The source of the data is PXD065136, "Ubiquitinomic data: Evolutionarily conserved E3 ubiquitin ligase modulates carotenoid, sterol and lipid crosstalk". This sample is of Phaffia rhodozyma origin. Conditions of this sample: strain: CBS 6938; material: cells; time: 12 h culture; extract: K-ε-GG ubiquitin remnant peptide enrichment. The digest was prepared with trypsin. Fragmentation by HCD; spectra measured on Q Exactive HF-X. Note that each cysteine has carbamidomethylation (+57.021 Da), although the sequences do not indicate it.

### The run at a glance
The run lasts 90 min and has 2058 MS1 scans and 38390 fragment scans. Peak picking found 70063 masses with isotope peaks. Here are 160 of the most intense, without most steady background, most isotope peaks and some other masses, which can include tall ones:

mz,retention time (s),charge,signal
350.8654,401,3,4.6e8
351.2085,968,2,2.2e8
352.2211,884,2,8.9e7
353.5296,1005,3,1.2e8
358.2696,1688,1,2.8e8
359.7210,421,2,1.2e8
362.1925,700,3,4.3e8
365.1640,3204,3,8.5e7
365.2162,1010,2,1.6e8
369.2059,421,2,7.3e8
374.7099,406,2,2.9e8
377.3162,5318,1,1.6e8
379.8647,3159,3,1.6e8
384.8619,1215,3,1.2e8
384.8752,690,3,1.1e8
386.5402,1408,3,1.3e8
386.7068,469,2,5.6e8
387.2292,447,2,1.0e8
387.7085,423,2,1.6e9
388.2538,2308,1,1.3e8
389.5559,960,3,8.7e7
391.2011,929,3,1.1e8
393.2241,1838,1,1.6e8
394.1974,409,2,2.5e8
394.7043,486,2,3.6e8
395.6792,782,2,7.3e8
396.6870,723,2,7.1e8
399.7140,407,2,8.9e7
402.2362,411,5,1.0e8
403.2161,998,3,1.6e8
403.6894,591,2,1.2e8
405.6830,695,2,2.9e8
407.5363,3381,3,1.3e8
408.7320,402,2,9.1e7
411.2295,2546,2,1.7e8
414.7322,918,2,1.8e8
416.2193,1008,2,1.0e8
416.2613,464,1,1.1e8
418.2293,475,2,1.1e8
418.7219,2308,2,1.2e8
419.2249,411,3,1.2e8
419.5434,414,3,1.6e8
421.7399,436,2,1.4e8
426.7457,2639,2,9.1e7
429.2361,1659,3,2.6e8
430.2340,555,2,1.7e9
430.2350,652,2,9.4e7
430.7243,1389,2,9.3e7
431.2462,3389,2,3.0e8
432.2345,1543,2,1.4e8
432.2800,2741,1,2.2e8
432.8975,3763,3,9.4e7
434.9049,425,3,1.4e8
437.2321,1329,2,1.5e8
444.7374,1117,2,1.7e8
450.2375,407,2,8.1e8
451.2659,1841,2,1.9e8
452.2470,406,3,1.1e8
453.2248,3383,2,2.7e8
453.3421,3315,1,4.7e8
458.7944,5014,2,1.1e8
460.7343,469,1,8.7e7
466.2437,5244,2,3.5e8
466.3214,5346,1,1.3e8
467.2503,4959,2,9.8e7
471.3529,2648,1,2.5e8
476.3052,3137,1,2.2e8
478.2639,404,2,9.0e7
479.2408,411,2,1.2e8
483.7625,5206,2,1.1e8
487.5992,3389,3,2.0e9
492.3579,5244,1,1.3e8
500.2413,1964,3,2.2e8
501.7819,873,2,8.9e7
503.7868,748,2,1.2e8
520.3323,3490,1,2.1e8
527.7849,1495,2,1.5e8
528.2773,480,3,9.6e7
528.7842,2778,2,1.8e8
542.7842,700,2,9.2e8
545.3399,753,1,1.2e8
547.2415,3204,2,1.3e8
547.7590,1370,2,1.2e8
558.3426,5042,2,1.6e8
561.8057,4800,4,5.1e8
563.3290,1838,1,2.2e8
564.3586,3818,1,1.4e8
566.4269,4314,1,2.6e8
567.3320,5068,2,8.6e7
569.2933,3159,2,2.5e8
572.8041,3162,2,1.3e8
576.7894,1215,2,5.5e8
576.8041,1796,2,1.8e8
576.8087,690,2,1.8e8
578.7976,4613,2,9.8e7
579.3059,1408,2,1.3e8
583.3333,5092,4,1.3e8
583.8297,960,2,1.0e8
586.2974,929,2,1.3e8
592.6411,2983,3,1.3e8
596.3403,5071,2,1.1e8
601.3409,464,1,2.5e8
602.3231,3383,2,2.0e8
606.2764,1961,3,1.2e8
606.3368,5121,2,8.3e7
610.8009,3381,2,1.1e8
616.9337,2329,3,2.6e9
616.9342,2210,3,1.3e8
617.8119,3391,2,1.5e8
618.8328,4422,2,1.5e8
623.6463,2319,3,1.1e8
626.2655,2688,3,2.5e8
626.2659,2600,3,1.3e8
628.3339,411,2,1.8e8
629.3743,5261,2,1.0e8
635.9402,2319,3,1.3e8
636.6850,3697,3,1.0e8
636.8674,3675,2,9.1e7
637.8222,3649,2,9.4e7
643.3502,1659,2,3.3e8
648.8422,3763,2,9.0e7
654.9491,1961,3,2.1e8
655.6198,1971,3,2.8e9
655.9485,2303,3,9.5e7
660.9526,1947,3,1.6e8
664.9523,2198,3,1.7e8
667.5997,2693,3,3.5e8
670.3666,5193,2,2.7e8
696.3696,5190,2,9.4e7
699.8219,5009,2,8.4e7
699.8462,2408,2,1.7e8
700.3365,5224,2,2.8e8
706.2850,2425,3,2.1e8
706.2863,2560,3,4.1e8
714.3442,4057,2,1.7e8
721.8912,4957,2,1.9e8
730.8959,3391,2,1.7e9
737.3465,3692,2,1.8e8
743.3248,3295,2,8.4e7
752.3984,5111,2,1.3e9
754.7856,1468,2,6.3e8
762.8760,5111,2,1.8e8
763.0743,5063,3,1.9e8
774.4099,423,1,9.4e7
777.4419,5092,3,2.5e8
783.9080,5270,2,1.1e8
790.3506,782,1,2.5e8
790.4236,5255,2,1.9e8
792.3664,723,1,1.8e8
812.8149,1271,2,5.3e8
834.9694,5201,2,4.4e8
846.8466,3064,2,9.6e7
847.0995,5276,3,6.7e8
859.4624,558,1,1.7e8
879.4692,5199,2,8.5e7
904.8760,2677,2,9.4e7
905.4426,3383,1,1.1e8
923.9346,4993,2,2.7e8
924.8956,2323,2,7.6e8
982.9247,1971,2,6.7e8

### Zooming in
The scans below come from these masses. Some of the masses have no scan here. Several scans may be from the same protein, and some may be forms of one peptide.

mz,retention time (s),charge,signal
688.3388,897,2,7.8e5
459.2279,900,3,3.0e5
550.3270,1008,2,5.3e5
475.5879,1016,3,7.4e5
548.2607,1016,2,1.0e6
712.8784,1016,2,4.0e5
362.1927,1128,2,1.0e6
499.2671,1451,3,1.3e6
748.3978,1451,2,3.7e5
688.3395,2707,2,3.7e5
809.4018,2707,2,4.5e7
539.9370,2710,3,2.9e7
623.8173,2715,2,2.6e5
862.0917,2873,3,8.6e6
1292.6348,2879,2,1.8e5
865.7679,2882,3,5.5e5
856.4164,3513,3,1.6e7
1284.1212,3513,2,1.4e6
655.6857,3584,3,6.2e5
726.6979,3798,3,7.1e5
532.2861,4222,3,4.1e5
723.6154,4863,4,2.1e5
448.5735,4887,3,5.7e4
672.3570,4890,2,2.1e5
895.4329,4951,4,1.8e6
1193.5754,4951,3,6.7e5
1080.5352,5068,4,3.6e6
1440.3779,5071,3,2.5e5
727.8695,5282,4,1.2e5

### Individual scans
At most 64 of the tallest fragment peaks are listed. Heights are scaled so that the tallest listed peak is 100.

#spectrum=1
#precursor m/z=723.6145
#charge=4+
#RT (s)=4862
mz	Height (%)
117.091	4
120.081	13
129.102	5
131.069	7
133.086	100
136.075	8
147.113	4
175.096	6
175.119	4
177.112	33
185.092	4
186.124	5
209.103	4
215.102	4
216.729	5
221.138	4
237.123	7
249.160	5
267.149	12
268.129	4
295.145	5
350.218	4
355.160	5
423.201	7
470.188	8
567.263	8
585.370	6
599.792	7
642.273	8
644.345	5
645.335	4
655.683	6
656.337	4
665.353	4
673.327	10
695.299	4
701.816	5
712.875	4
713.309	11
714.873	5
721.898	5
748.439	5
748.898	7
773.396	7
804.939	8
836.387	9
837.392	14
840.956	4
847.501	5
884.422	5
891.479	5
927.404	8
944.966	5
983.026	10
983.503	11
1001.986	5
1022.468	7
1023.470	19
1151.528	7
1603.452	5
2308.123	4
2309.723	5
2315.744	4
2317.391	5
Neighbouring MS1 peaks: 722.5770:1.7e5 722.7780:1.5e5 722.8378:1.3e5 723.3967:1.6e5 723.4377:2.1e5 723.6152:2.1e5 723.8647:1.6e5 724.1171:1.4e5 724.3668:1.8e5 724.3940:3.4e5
Candidate: PEQDTAAVDPSTALALNTIVDDHK(gg)QK, probability 0.90
Source protein: Uncharacterized conserved protein (A0A0F7SU80, Phaffia rhodozyma)
Assigned peaks:
129.10 y1-18
147.11 y1
355.16 b3
470.19 b4
642.27 b6
655.68 y17(3+)
656.34 y10(2+)
695.30 b7-18
712.88 y11(2+)
713.31 b7
804.94 y13(2+)
884.42 y6
927.40 b9
983.03 y17(2+)

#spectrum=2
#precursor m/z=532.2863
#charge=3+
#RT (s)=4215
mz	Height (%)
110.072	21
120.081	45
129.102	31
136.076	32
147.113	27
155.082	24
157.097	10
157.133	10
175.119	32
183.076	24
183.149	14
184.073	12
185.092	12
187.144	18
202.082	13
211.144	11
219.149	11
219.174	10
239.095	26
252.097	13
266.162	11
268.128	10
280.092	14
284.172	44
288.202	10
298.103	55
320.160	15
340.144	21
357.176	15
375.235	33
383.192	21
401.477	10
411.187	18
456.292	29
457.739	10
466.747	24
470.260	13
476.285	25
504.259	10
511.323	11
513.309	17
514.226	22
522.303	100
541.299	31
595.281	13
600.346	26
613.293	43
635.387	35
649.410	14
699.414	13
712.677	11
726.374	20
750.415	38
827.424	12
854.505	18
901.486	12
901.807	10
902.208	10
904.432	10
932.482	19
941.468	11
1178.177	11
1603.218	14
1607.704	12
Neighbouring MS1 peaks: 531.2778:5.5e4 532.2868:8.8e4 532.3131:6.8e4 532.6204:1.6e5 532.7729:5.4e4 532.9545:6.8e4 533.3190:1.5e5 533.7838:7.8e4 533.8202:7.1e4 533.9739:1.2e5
Candidate: PSTALALNTIVDDHK, probability 0.99
Source protein: Uncharacterized conserved protein (A0A0F7SU80, Phaffia rhodozyma)
Assigned peaks:
110.07 Imm-H
129.10 y1-18
147.11 y1
157.10 a2
185.09 b2
266.16 y2-18
268.13 b3-18
284.17 y2
357.18 b4
470.26 b5
514.23 y4
541.30 b6
595.28 y5-18
613.29 y5
726.37 y6
750.42 b8-18
827.42 y7
941.47 y8

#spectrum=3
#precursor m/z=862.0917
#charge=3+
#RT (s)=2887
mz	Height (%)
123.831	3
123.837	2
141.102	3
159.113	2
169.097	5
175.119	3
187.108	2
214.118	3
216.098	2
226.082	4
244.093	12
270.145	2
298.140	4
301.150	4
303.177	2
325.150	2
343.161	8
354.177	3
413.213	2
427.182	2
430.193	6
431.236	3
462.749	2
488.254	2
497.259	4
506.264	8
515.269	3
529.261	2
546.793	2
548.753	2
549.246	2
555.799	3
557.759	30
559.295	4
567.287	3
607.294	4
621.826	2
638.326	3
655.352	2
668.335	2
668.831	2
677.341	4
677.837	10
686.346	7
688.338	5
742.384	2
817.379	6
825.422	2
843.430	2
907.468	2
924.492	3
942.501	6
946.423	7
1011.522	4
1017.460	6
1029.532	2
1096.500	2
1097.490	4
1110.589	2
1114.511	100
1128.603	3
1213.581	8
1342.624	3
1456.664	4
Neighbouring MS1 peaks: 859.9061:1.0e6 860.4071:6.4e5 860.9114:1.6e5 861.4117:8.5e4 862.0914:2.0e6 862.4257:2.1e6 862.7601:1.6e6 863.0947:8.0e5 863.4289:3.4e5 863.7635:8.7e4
Candidate: QK(gg)NVASTVSVNEVPAEEEQQQR, probability 0.99
Source protein: Uncharacterized conserved protein (A0A0F7SU80, Phaffia rhodozyma)
Assigned peaks:
141.10 internal PA-28
159.11 internal VS-28
169.10 internal PA
175.12 y1
187.11 internal VS
214.12 internal NV
216.10 internal NE-28
226.08 internal NE-18
244.09 internal NE
298.14 internal PAE
301.15 internal SVN
303.18 y2
325.15 internal VNE-18
343.16 internal VNE
354.18 b2-17
413.21 b7-18(2+)
427.18 internal PAEE
430.19 internal SVNE
431.24 y3
462.75 b8-18(2+)
506.26 b9-18(2+)
515.27 b9(2+)
548.75 y9-18(2+)
549.25 y9-17(2+)
555.80 b10-18(2+)
557.76 y9(2+)
559.30 y4
567.29 b4-17
607.29 y10(2+)
621.83 b11(2+)
638.33 b5-17
655.35 b5
677.34 b12-18(2+)
677.84 b12-17(2+)
686.35 b12(2+)
688.34 y5
742.38 b6
817.38 y6
825.42 b7-18
843.43 b7
924.49 b8-18
942.50 b8
946.42 y7
1011.52 b9-18
1017.46 y8
1029.53 b9
1096.50 y9-18
1097.49 y9-17
1110.59 b10-18
1114.51 y9
1128.60 b10
1213.58 y10
1342.62 y11
1456.66 y12

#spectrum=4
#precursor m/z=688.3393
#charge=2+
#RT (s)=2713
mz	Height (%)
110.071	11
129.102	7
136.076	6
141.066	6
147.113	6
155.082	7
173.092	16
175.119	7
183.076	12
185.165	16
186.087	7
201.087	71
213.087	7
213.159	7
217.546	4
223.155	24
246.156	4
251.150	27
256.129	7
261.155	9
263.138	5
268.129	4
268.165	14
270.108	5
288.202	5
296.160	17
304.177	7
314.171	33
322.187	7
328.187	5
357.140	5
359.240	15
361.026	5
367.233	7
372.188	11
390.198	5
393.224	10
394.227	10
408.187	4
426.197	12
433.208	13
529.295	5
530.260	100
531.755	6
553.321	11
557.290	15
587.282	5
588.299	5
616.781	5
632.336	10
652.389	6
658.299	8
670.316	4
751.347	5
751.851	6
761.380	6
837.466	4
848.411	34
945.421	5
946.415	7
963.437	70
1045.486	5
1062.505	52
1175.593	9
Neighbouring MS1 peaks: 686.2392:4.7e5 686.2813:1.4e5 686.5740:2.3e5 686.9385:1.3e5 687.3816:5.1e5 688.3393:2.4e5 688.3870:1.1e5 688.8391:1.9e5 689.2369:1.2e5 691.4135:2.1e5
Candidate: EAIVDSEK(gg)ENK, probability 0.99
Source protein: Uncharacterized conserved protein (A0A0F7SU80, Phaffia rhodozyma)
Assigned peaks:
129.10 y1-18
147.11 y1
173.09 a2
183.08 b2-18
185.17 internal IV-28
201.09 b2
213.16 internal IV
261.16 y2
296.16 b3-18
314.17 b3
328.19 internal IVD
372.19 y3-18
390.20 y3
531.76 y8(2+)
588.30 y9(2+)
632.34 y4
761.38 y5
848.41 y6
945.42 y7-18
946.42 y7-17
963.44 y7
1045.49 y8-17
1062.51 y8
1175.59 y9

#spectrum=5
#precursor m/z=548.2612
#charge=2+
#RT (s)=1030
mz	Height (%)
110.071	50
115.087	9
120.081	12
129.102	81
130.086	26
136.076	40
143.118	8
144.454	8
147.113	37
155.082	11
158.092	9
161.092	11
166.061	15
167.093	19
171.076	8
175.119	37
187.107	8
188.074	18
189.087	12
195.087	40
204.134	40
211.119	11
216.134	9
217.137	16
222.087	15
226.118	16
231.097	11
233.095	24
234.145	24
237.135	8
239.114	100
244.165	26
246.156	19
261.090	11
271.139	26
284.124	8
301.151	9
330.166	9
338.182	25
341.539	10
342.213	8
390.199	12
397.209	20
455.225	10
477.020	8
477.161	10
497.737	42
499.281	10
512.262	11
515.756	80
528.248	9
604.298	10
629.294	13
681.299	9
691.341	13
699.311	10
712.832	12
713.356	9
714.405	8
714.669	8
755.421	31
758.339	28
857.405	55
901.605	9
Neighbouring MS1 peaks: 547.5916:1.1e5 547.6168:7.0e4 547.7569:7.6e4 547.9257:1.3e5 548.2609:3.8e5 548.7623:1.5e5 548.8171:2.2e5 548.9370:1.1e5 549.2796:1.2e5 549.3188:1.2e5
Candidate: THVETMYSK, probability 0.99
Source protein: DUF2470 domain-containing protein (A0A0F7SNI6, Phaffia rhodozyma)
Assigned peaks:
110.07 Imm-H
129.10 y1-18
130.09 y1-17
136.08 Imm-Y
147.11 y1
211.12 a2
216.13 y2-18
234.15 y2
239.11 b2
330.17 internal VET
338.18 b3
397.21 y3
497.74 y8(2+)
528.25 y4
629.29 y5
681.30 b6-18
699.31 b6
758.34 y6
857.41 y7

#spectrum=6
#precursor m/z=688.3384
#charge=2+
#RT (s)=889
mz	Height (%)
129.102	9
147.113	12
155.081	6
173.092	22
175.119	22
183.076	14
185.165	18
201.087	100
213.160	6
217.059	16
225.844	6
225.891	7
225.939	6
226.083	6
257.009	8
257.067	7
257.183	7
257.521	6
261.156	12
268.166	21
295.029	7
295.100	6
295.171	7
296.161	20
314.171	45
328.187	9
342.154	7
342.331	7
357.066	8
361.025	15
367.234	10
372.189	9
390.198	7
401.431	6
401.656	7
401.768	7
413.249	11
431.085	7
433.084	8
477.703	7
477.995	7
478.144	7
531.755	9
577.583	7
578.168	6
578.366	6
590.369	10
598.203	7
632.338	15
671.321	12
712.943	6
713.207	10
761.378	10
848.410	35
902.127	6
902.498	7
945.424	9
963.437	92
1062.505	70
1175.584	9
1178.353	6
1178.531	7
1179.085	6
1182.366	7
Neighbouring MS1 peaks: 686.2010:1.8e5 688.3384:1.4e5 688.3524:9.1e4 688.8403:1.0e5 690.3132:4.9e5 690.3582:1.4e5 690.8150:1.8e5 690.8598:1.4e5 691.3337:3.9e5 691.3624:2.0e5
Same precursor as scan 4, but 30 min earlier. The peaks in common include that scan's y3, y4, y5, y6, y7, y8, y8(2+) and y9.
Candidate: EAIVDSEK(gg)ENK, probability 0.99
Source protein: Uncharacterized conserved protein (A0A0F7SU80, Phaffia rhodozyma)
Assigned peaks:
129.10 y1-18
147.11 y1
173.09 a2
183.08 b2-18
185.17 internal IV-28
201.09 b2
213.16 internal IV
261.16 y2
296.16 b3-18
314.17 b3
328.19 internal IVD
372.19 y3-18
390.20 y3
531.76 y8(2+)
632.34 y4
761.38 y5
848.41 y6
945.42 y7-18
963.44 y7
1062.51 y8
1175.58 y9

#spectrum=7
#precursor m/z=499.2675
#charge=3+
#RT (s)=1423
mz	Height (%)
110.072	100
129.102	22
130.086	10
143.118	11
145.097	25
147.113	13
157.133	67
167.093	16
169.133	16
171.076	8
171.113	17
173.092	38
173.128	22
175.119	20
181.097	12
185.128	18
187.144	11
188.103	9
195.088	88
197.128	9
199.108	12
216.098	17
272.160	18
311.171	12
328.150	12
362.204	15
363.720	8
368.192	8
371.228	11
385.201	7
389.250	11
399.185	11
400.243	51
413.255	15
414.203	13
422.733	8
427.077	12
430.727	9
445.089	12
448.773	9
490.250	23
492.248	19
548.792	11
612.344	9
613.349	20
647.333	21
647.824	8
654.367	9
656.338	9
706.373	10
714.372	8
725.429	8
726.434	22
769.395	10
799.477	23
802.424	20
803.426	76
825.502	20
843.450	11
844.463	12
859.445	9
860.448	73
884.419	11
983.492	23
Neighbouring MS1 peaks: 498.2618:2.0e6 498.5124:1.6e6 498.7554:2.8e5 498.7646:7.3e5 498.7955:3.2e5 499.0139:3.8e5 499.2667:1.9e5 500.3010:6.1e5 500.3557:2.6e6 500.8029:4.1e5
Relative to scan 1, this peptide measures about 1395.65 Da lighter. The peaks in common include scan 1's y1, y6 and y10(2+).
Candidate: ALNTIVDDHK(gg)QK, probability 0.98
Source protein: Uncharacterized conserved protein (A0A0F7SU80, Phaffia rhodozyma)
Assigned peaks:
110.07 Imm-H
129.10 y1-18
130.09 y1-17
147.11 y1
157.13 a2
185.13 b2
385.20 y5(2+)
490.25 b9(2+)
492.25 y7(2+)
548.79 y8(2+)
647.33 y10-18(2+)
647.82 y10-17(2+)
654.37 y4
656.34 y10(2+)
769.40 y5
884.42 y6
983.49 y7

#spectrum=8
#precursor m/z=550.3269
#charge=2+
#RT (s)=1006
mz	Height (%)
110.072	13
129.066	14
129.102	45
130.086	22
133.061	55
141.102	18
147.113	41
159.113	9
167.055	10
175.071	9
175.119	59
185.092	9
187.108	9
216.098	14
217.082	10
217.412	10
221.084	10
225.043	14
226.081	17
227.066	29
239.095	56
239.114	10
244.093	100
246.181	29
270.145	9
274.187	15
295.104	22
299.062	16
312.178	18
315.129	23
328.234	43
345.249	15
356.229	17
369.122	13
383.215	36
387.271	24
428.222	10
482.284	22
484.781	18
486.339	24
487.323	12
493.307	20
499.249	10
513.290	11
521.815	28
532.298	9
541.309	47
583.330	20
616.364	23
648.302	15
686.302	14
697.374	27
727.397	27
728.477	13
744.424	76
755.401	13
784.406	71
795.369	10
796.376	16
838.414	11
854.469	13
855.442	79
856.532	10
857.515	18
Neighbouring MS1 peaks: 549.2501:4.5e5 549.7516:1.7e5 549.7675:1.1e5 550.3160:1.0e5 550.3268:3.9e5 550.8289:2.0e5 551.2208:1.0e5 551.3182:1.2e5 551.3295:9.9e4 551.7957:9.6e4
Candidate: K(gg)IQEAAVVK, probability 0.99
Source protein: Uncharacterized conserved protein (A0A0F7SU80, Phaffia rhodozyma)
Assigned peaks:
129.10 y1-18
130.09 y1-17
147.11 y1
246.18 y2
328.23 a2
345.25 y3
356.23 b2
487.32 y5
616.36 y6
727.40 y7-17
744.42 y7
755.40 b6
854.47 b7
857.52 y8

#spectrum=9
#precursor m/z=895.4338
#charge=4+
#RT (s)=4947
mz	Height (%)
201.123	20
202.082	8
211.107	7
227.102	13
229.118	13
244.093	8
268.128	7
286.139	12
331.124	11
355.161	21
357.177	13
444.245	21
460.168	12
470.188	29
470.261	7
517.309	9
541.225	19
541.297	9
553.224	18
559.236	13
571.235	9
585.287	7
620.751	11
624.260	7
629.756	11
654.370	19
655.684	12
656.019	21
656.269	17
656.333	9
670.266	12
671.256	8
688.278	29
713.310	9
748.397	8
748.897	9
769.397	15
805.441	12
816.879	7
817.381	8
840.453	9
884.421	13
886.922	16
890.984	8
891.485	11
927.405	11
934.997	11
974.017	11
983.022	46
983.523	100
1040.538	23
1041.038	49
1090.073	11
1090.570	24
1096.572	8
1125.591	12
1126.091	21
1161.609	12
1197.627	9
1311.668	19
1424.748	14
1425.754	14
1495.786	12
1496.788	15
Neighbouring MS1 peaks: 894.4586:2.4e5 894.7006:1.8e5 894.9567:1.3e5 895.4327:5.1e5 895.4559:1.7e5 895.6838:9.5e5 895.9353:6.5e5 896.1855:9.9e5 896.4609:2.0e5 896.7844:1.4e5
Against scan 1, the neutral mass is about 687.28 Da heavier. Shared peaks include scan 1's y6, y10(2+), y17(2+) and y17(3+).
Candidate: EVSNEEPEQDTAAVDPSTALALNTIVDDHK(gg)QK, probability 0.98
Source protein: Uncharacterized conserved protein (A0A0F7SU80, Phaffia rhodozyma)
Assigned peaks:
201.12 a2
211.11 b2-18
229.12 b2
286.14 internal AVD
331.12 internal SNE
355.16 internal PEQ
357.18 internal AAVD
460.17 internal SNEE
470.19 internal NEEP
470.26 internal PSTAL
517.31 y3
541.23 b5-18
541.30 internal PSTALA
559.24 b5
571.24 internal PEQDT
654.37 y4
655.68 y17(3+)
656.02 y17(3+) isotope
656.33 y10(2+)
670.27 b6-18
671.26 b6-17
688.28 b6
748.40 y12(2+)
748.90 y12(2+) isotope
769.40 y5
840.45 y14(2+)
884.42 y6
890.98 y15(2+)
891.49 y15(2+) isotope
974.02 y17-18(2+)
983.02 y17(2+)
983.52 y17(2+) isotope
1040.54 y18(2+)
1041.04 y18(2+) isotope
1090.07 y19(2+)
1090.57 y19(2+) isotope
1096.57 y8
1125.59 y20(2+)
1126.09 y20(2+) isotope
1197.63 y9
1311.67 y10
1424.75 y11
1425.75 y11 isotope
1495.79 y12
1496.79 y12 isotope

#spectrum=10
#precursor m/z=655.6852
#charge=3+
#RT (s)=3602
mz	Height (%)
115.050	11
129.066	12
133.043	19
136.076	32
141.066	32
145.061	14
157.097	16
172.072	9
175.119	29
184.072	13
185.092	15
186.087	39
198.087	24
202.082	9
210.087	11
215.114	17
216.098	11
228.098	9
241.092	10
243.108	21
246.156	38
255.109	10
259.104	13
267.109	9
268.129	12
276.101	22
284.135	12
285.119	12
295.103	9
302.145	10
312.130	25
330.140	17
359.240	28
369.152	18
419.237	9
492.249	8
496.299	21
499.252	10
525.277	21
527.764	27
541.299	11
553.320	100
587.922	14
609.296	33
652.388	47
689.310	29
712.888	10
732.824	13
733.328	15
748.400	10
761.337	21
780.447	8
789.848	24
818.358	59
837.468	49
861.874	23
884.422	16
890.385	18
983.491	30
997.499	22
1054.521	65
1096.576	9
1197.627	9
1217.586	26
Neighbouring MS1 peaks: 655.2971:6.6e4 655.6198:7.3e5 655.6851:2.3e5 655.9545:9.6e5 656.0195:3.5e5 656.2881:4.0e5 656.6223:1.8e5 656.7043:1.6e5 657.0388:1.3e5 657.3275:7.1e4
Relative to scan 7, this peptide measures about 469.25 Da heavier. The peaks in common include scan 7's y6, y7 and y7(2+).
Candidate: PSTALALNTIVDDHK(gg)QK, probability 0.80 / PSTALALNTIVDDHKQK(gg), probability 0.10
The peaks do not settle the modification site.
Source protein: Uncharacterized conserved protein (A0A0F7SU80, Phaffia rhodozyma)
Assigned peaks (best match):
157.10 a2
185.09 b2
268.13 b3-18
492.25 y7(2+)
541.30 b6
748.40 y12(2+)
884.42 y6
983.49 y7
1096.58 y8
1197.63 y9

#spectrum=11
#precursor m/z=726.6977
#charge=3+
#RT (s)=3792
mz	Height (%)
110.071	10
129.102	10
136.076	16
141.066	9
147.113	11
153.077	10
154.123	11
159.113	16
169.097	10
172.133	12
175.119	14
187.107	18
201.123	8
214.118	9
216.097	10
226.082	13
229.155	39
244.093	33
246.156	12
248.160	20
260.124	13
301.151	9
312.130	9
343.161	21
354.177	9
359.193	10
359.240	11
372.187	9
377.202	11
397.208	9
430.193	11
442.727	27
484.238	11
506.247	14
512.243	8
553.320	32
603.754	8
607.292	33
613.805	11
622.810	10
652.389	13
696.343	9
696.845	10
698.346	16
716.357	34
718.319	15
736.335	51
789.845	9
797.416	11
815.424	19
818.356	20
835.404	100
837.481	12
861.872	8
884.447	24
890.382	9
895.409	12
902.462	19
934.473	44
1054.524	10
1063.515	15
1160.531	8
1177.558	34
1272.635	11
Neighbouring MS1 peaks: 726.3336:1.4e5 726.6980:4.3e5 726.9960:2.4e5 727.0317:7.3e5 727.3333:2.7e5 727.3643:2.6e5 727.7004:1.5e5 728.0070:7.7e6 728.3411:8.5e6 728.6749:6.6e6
Candidate: EK(gg)SASVVSVNEVVETEETK, probability 0.99
Source protein: Uncharacterized conserved protein (A0A0F7SU80, Phaffia rhodozyma)
Assigned peaks:
129.10 y1-18
147.11 y1
159.11 internal SV-28
169.10 internal SV-18
187.11 internal SV
214.12 internal VN
216.10 internal NE-28
226.08 internal NE-18
244.09 internal NE
248.16 y2
301.15 internal SVN
343.16 internal VNE
354.18 b2-18
359.19 y3-18
372.19 b2
377.20 y3
430.19 internal SVNE
442.73 b8-18(2+)
506.25 y4
512.24 b4-18
607.29 y5
613.81 b11-18(2+)
622.81 b11(2+)
698.35 b6-18
716.36 b6
718.32 y6-18
736.34 y6
797.42 b7-18
815.42 b7
835.40 y7
884.45 b8-18
902.46 b8
934.47 y8
1063.52 y9
1160.53 y10-17
1177.56 y10

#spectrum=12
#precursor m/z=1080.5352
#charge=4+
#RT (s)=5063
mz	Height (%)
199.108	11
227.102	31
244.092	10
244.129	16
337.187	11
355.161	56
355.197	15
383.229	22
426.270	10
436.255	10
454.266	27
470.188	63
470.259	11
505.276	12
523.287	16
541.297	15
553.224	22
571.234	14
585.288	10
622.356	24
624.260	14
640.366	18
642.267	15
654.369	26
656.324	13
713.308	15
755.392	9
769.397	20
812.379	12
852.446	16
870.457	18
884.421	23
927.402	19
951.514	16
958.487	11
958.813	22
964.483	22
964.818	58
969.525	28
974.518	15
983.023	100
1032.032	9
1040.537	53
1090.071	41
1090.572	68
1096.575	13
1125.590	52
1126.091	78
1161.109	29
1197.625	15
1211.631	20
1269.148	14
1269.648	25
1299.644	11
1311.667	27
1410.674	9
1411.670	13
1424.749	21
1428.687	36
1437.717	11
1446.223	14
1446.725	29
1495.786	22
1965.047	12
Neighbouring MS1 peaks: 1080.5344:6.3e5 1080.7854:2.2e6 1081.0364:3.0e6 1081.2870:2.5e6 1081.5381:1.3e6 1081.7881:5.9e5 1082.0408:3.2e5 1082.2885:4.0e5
Compared with scan 9, this peptide measures about 740.41 Da heavier. Shared peaks include that scan's y9, y10, y11, y12, y17(2+), y18(2+), y19(2+) and y20(2+). Shifted by that mass: that scan's b2 to 969.53 (b10 here), b5 to 1299.64 (b13 here), b6 to 1428.69 (b14 here).
Candidate: APSVVSVTEVSNEEPEQDTAAVDPSTALALNTIVDDHK(gg)QK, probability 0.99
Source protein: Uncharacterized conserved protein (A0A0F7SU80, Phaffia rhodozyma)
Assigned peaks:
199.11 internal EP-28
227.10 internal EP
244.09 internal NE
244.13 internal TAA
337.19 b4-18
355.16 internal PEQ
355.20 b4
383.23 internal PSVV
426.27 a5
436.26 b5-18
454.27 b5
470.19 internal NEEP
470.26 internal PSVVS
523.29 b6-18
541.30 b6
571.23 internal PEQDT
622.36 b7-18
640.37 b7
654.37 y4
769.40 y5
852.45 b9-18
870.46 b9
884.42 y6
951.51 b10-18
964.48 y26(3+)
964.82 y26(3+) isotope
969.53 b10
974.52 y17-17(2+)
983.02 y17(2+)
1032.03 y18-17(2+)
1040.54 y18(2+)
1090.07 y19(2+)
1090.57 y19(2+) isotope
1096.58 y8
1125.59 y20(2+)
1126.09 y20(2+) isotope
1161.11 y21(2+)
1197.63 y9
1211.63 y22(2+)
1269.15 y23(2+)
1269.65 y23(2+) isotope
1299.64 b13
1311.67 y10
1410.67 b14-18
1411.67 b14-17
1424.75 y11
1428.69 b14
1437.72 y26-17(2+)
1446.22 y26(2+)
1446.73 y26(2+) isotope
1495.79 y12
1965.05 y17

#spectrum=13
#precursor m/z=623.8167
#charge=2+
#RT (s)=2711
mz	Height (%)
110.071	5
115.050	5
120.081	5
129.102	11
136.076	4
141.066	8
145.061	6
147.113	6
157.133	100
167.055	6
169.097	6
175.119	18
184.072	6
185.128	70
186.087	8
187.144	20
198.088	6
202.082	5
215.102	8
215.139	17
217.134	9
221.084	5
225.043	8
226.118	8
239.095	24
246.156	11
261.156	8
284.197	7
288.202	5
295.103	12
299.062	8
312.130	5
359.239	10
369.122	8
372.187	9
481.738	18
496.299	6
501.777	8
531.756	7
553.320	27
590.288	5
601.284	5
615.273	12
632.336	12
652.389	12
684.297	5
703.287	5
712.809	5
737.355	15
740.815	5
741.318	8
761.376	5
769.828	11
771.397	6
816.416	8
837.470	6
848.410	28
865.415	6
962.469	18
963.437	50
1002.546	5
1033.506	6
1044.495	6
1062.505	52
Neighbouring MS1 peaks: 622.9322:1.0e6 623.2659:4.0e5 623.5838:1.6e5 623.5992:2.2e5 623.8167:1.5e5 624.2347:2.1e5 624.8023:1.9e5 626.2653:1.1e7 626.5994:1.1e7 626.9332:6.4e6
Compared with scan 6, the neutral mass is about 129.04 Da lighter. Shared peaks include that scan's y1, y2, y4, y5, y6, y7, y8 and y8(2+). Shifted by that mass: that scan's b3 to 185.13 (b2 here).
Candidate: AIVDSEK(gg)ENK, probability 0.99
Source protein: Uncharacterized conserved protein (A0A0F7SU80, Phaffia rhodozyma)
Assigned peaks:
129.10 y1-18
147.11 y1
157.13 a2
185.13 b2
215.10 internal VD
261.16 y2
284.20 b3
372.19 y3-18
531.76 y8(2+)
615.27 internal EK(gg)EN
632.34 y4
761.38 y5
848.41 y6
963.44 y7
1044.50 y8-18
1062.51 y8

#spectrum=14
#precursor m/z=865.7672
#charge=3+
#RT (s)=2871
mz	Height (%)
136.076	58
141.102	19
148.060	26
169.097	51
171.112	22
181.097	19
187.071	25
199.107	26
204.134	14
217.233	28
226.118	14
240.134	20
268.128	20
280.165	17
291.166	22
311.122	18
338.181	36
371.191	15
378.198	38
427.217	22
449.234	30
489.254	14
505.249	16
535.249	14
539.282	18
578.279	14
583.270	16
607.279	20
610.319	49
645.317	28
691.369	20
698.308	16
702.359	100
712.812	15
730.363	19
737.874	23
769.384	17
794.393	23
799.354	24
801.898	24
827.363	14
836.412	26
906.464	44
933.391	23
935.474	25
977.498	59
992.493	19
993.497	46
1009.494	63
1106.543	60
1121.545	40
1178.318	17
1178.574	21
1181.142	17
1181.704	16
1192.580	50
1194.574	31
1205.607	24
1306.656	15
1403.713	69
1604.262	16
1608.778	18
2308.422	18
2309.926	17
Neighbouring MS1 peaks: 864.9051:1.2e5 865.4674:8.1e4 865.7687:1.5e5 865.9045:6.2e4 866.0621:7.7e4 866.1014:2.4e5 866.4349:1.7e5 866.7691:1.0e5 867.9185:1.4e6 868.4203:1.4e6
Candidate: APAPTTAPEVGEAPTVEASQK(gg)ASSGK, probability 0.99
Source protein: Uncharacterized conserved protein (A0A0F7SU80, Phaffia rhodozyma)
Assigned peaks:
141.10 a2
169.10 b2
171.11 internal PT-28
181.10 internal PT-18
187.07 internal GE
199.11 internal PT
204.13 y2
240.13 b3
291.17 y3
371.19 internal APTT
378.20 y4
427.22 internal PTVE
449.23 y5
489.25 y9(2+)
539.28 b6
583.27 internal PEVGEA
610.32 b7
645.32 y12-17(2+)
691.37 y6
702.36 y13(2+)
737.87 y14(2+)
836.41 b9
906.46 y8
935.47 b10
977.50 y9
992.49 b11
993.50 y19(2+)
1106.54 y10
1121.55 b12
1178.57 y23(2+)
1192.58 b13
1205.61 y11
1306.66 y12
1403.71 y13

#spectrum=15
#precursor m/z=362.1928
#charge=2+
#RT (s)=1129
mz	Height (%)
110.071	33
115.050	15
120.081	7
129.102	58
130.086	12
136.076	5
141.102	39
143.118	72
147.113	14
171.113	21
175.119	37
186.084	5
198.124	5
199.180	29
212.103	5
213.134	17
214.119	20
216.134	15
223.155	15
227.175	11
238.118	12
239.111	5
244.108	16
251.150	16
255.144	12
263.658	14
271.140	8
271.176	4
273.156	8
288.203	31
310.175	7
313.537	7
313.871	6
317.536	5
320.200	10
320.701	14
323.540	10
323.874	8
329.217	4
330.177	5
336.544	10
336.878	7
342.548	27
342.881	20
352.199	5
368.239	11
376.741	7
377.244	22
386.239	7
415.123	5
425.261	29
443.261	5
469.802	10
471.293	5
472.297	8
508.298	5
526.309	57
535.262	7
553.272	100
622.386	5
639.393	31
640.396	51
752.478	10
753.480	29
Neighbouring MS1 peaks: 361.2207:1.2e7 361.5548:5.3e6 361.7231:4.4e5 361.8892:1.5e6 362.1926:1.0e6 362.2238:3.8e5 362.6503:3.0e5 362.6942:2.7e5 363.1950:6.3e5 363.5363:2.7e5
Candidate: AVGSFSR, probability 0.55
Source protein: Uncharacterized conserved protein (A0A0F7SU80, Phaffia rhodozyma), if the peptide is right
Assigned peaks:
120.08 Imm-F
143.12 a2
171.11 b2
175.12 y1
535.26 y5-18
553.27 y5

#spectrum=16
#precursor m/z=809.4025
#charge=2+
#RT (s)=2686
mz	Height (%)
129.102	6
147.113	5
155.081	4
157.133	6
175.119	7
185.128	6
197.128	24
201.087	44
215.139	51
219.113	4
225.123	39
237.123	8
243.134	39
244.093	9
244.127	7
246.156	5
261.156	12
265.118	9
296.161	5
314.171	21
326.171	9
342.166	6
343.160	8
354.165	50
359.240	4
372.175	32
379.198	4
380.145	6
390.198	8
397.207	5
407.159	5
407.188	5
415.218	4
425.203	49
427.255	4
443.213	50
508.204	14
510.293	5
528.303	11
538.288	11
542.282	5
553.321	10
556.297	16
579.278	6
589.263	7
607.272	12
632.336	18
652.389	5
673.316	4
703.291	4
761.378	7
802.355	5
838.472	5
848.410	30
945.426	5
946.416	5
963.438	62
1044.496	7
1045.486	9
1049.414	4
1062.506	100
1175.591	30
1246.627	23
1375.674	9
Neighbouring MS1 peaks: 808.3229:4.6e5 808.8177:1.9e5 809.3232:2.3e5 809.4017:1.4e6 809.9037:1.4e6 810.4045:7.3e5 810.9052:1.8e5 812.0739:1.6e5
Against scan 4, the neutral mass is about 242.13 Da heavier. The two peak together, so the shorter may have broken off the longer in the ion source. Shared peaks include that scan's y2, y3, y4, y5, y6, y7, y8 and y9. Shifted by that mass: that scan's b2 to 443.21 (b4 here), b3 to 556.30 (b5 here).
Candidate: ELEAIVDSEK(gg)ENK, probability 0.99
Source protein: Uncharacterized conserved protein (A0A0F7SU80, Phaffia rhodozyma)
Assigned peaks:
129.10 y1-18
147.11 y1
157.13 internal AI-28
185.13 internal AI
201.09 internal EA
215.14 a2
225.12 b2-18
243.13 b2
244.09 internal EN
244.13 y2-17
261.16 y2
296.16 internal LEA-18
314.17 internal LEA
354.17 b3-18
372.18 b3
390.20 y3
415.22 a4
425.20 b4-18
427.26 internal LEAI
443.21 b4
528.30 a5
538.29 b5-18
556.30 b5
632.34 y4
761.38 y5
848.41 y6
945.43 y7-18
946.42 y7-17
963.44 y7
1044.50 y8-18
1045.49 y8-17
1062.51 y8
1175.59 y9
1246.63 y10
1375.67 y11

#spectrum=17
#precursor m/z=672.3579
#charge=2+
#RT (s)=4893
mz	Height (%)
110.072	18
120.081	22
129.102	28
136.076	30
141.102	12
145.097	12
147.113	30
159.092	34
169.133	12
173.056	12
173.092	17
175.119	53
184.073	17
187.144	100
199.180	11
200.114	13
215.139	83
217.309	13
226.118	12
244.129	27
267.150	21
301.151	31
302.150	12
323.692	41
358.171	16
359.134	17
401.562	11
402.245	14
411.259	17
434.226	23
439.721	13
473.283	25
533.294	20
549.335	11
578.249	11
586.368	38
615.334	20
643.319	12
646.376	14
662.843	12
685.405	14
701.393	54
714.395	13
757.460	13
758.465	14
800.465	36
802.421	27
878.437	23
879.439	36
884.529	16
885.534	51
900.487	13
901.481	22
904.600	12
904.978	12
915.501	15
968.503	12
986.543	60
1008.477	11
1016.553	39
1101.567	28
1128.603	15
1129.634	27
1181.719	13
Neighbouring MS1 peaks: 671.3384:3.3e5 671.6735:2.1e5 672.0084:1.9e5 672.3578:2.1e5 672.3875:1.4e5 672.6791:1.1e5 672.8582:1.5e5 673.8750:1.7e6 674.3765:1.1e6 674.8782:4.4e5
Candidate: K(gg)DWVDLALNR, probability 0.99
Source protein: Uncharacterized conserved protein (A0A0F7SU80, Phaffia rhodozyma)
Assigned peaks:
159.09 Imm-W
175.12 y1
358.17 b2
402.25 y3
473.28 y4
586.37 y5
643.32 b4
701.39 y6
800.47 y7
986.54 y8
1101.57 y9

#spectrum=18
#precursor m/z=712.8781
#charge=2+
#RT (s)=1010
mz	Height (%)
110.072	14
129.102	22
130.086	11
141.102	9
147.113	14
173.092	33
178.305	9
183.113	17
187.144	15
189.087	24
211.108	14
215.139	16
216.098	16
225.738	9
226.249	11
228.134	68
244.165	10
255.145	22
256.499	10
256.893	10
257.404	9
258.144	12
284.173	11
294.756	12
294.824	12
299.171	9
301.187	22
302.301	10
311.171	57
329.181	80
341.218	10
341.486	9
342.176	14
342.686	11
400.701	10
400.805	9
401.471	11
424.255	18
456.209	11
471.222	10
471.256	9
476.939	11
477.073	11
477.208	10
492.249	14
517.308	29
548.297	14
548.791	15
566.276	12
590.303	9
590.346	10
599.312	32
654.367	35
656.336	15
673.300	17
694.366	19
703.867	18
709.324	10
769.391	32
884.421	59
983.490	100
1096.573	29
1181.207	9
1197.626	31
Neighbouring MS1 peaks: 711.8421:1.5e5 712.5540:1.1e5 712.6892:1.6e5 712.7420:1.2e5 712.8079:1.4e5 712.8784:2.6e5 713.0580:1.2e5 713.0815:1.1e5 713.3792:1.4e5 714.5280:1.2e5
Against scan 7, this peptide measures about 71.04 Da lighter. Recurring here: scan 7's y1, y4, y5, y6, y7, y7(2+), y8(2+) and y10(2+).
Candidate: LNTIVDDHK(gg)QK, probability 0.99
Source protein: Uncharacterized conserved protein (A0A0F7SU80, Phaffia rhodozyma)
Assigned peaks:
110.07 Imm-H
129.10 y1-18
130.09 y1-17
147.11 y1
187.14 internal TI-28
211.11 b2-17
215.14 internal TI
216.10 internal NT
228.13 b2
258.14 y2-17
301.19 a3
311.17 b3-18
329.18 b3
424.26 b4-18
492.25 y7(2+)
517.31 y3
548.79 y8(2+)
599.31 y9(2+)
654.37 y4
656.34 y10(2+)
703.87 parent-18(2+)
769.39 y5
884.42 y6
983.49 y7
1096.57 y8
1197.63 y9

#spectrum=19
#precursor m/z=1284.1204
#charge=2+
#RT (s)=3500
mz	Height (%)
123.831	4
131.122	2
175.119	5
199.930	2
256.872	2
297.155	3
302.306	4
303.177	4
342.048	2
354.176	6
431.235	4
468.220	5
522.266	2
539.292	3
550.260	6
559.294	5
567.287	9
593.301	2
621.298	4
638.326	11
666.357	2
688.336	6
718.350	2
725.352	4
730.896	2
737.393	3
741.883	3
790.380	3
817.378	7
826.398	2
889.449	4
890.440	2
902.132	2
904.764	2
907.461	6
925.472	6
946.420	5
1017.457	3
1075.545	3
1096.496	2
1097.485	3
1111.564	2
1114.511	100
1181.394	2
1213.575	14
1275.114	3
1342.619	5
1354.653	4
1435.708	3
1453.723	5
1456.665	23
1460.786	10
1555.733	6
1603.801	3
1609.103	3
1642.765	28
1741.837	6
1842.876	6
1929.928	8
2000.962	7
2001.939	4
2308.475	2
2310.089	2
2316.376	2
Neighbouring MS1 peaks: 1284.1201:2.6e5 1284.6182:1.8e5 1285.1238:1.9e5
Against scan 3, the neutral mass is about 17.03 Da lighter. Shared peaks include that scan's y5, y6, y7, y8, y9, y10, y11 and y12. Shifted by that mass: scan 3's b5 to 638.33, b6 to 725.35, b7 to 826.40, b8 to 925.47, b10 to 1111.56.
Candidate: (pyro)-QK(gg)NVASTVSVNEVPAEEEQQQR, probability 0.99
Source protein: Uncharacterized conserved protein (A0A0F7SU80, Phaffia rhodozyma)
Assigned peaks:
175.12 y1
303.18 y2
354.18 b2
431.24 y3
468.22 b3
539.29 a4
550.26 b4-17
559.29 y4
567.29 b4
621.30 b5-17
638.33 b5
688.34 y5
725.35 b6
817.38 y6
826.40 b7
907.46 b8-18
925.47 b8
946.42 y7
1017.46 y8
1096.50 y9-18
1097.49 y9-17
1111.56 b10
1114.51 y9
1213.58 y10
1275.11 parent-18(2+)
1342.62 y11
1354.65 b12
1435.71 b13-18
1453.72 b13
1456.67 y12
1555.73 y13
1603.80 b15-18
1642.77 y14
1741.84 y15
1842.88 y16
2000.96 y18

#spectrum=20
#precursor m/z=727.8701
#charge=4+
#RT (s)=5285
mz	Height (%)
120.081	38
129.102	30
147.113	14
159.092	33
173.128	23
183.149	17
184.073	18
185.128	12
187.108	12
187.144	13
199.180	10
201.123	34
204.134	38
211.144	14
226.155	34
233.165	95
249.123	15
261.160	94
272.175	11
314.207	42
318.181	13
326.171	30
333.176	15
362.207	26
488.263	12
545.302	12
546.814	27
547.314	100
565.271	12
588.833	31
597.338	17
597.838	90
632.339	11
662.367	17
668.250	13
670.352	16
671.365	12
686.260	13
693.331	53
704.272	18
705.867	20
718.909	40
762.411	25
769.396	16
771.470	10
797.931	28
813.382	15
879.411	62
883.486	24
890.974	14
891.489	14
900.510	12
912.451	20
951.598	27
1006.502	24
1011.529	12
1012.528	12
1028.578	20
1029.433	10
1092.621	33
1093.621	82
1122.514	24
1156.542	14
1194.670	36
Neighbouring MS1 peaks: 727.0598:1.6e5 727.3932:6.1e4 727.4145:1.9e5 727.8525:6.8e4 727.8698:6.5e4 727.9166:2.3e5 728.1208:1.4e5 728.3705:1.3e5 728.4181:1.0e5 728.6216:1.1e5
Candidate: ENETTEPLDVSVALALNTVVDDHK(gg)GK, probability 0.90
Source protein: Uncharacterized conserved protein (A0A0F7SU80, Phaffia rhodozyma)
Assigned peaks:
129.10 y1-18
147.11 y1
187.11 y2-17
204.13 y2
670.35 y11(2+)
686.26 b6-18
704.27 b6
705.87 y12(2+)
762.41 y13(2+)
797.93 y14(2+)
813.38 y6
890.97 y16(2+)
912.45 y7
1011.53 y8
1012.53 y8 isotope
1029.43 b9
Apparently also in the isolation window: TVLIQELINNVAK [z=2] - b2 201.12, b3 314.21, y5 545.30, y7 771.47, y8 900.51, y9 1028.58

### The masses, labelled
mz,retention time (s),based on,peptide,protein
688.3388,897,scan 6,EAIVDSEK(gg)ENK,Uncharacterized conserved protein (A0A0F7SU80)
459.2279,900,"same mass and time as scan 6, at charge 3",EAIVDSEK(gg)ENK,Uncharacterized conserved protein (A0A0F7SU80)
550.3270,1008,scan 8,K(gg)IQEAAVVK,Uncharacterized conserved protein (A0A0F7SU80)
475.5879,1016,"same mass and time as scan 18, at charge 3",LNTIVDDHK(gg)QK,Uncharacterized conserved protein (A0A0F7SU80)
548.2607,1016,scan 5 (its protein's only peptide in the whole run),THVETMYSK,DUF2470 domain-containing protein (A0A0F7SNI6) (rests on one peptide)
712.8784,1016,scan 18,LNTIVDDHK(gg)QK,Uncharacterized conserved protein (A0A0F7SU80)
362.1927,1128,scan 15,AVGSFSR (uncertain),"Uncharacterized conserved protein (A0A0F7SU80), if the peptide is right"
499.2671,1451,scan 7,ALNTIVDDHK(gg)QK,Uncharacterized conserved protein (A0A0F7SU80)
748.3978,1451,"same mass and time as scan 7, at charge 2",ALNTIVDDHK(gg)QK,Uncharacterized conserved protein (A0A0F7SU80)
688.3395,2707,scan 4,EAIVDSEK(gg)ENK,Uncharacterized conserved protein (A0A0F7SU80)
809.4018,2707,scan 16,ELEAIVDSEK(gg)ENK,Uncharacterized conserved protein (A0A0F7SU80)
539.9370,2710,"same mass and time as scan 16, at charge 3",ELEAIVDSEK(gg)ENK,Uncharacterized conserved protein (A0A0F7SU80)
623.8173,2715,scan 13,AIVDSEK(gg)ENK,Uncharacterized conserved protein (A0A0F7SU80)
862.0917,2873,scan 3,QK(gg)NVASTVSVNEVPAEEEQQQR,Uncharacterized conserved protein (A0A0F7SU80)
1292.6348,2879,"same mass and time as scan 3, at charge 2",QK(gg)NVASTVSVNEVPAEEEQQQR,Uncharacterized conserved protein (A0A0F7SU80)
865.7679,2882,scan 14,APAPTTAPEVGEAPTVEASQK(gg)ASSGK,Uncharacterized conserved protein (A0A0F7SU80)
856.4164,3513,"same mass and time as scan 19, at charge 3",(pyro)-QK(gg)NVASTVSVNEVPAEEEQQQR,Uncharacterized conserved protein (A0A0F7SU80)
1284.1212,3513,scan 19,(pyro)-QK(gg)NVASTVSVNEVPAEEEQQQR,Uncharacterized conserved protein (A0A0F7SU80)
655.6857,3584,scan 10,PSTALALNTIVDDHK(gg)QK (site uncertain),Uncharacterized conserved protein (A0A0F7SU80)
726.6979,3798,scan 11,EK(gg)SASVVSVNEVVETEETK,Uncharacterized conserved protein (A0A0F7SU80)
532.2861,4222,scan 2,PSTALALNTIVDDHK,Uncharacterized conserved protein (A0A0F7SU80)
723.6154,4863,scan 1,PEQDTAAVDPSTALALNTIVDDHK(gg)QK,Uncharacterized conserved protein (A0A0F7SU80)
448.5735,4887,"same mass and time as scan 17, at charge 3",K(gg)DWVDLALNR,Uncharacterized conserved protein (A0A0F7SU80)
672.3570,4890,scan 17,K(gg)DWVDLALNR,Uncharacterized conserved protein (A0A0F7SU80)
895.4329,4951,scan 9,EVSNEEPEQDTAAVDPSTALALNTIVDDHK(gg)QK,Uncharacterized conserved protein (A0A0F7SU80)
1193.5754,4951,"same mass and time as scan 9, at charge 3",EVSNEEPEQDTAAVDPSTALALNTIVDDHK(gg)QK,Uncharacterized conserved protein (A0A0F7SU80)
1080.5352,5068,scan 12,APSVVSVTEVSNEEPEQDTAAVDPSTALALNTIVDDHK(gg)QK,Uncharacterized conserved protein (A0A0F7SU80)
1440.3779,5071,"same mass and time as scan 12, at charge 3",APSVVSVTEVSNEEPEQDTAAVDPSTALALNTIVDDHK(gg)QK,Uncharacterized conserved protein (A0A0F7SU80)
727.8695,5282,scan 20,ENETTEPLDVSVALALNTVVDDHK(gg)GK,Uncharacterized conserved protein (A0A0F7SU80)

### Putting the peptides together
- Scans 1, 2, 3, 4, 6, 7, 8, 9, 10, 11, 12, 13, 14, 16, 17, 18, 19 and 20: 16 peptides of Uncharacterized conserved protein (A0A0F7SU80, Phaffia rhodozyma). These scans cover residues 298-383, 427-445, 547-569, 900-908 and 1068-1093 of its 1109 residues. Scan 15 may belong here too.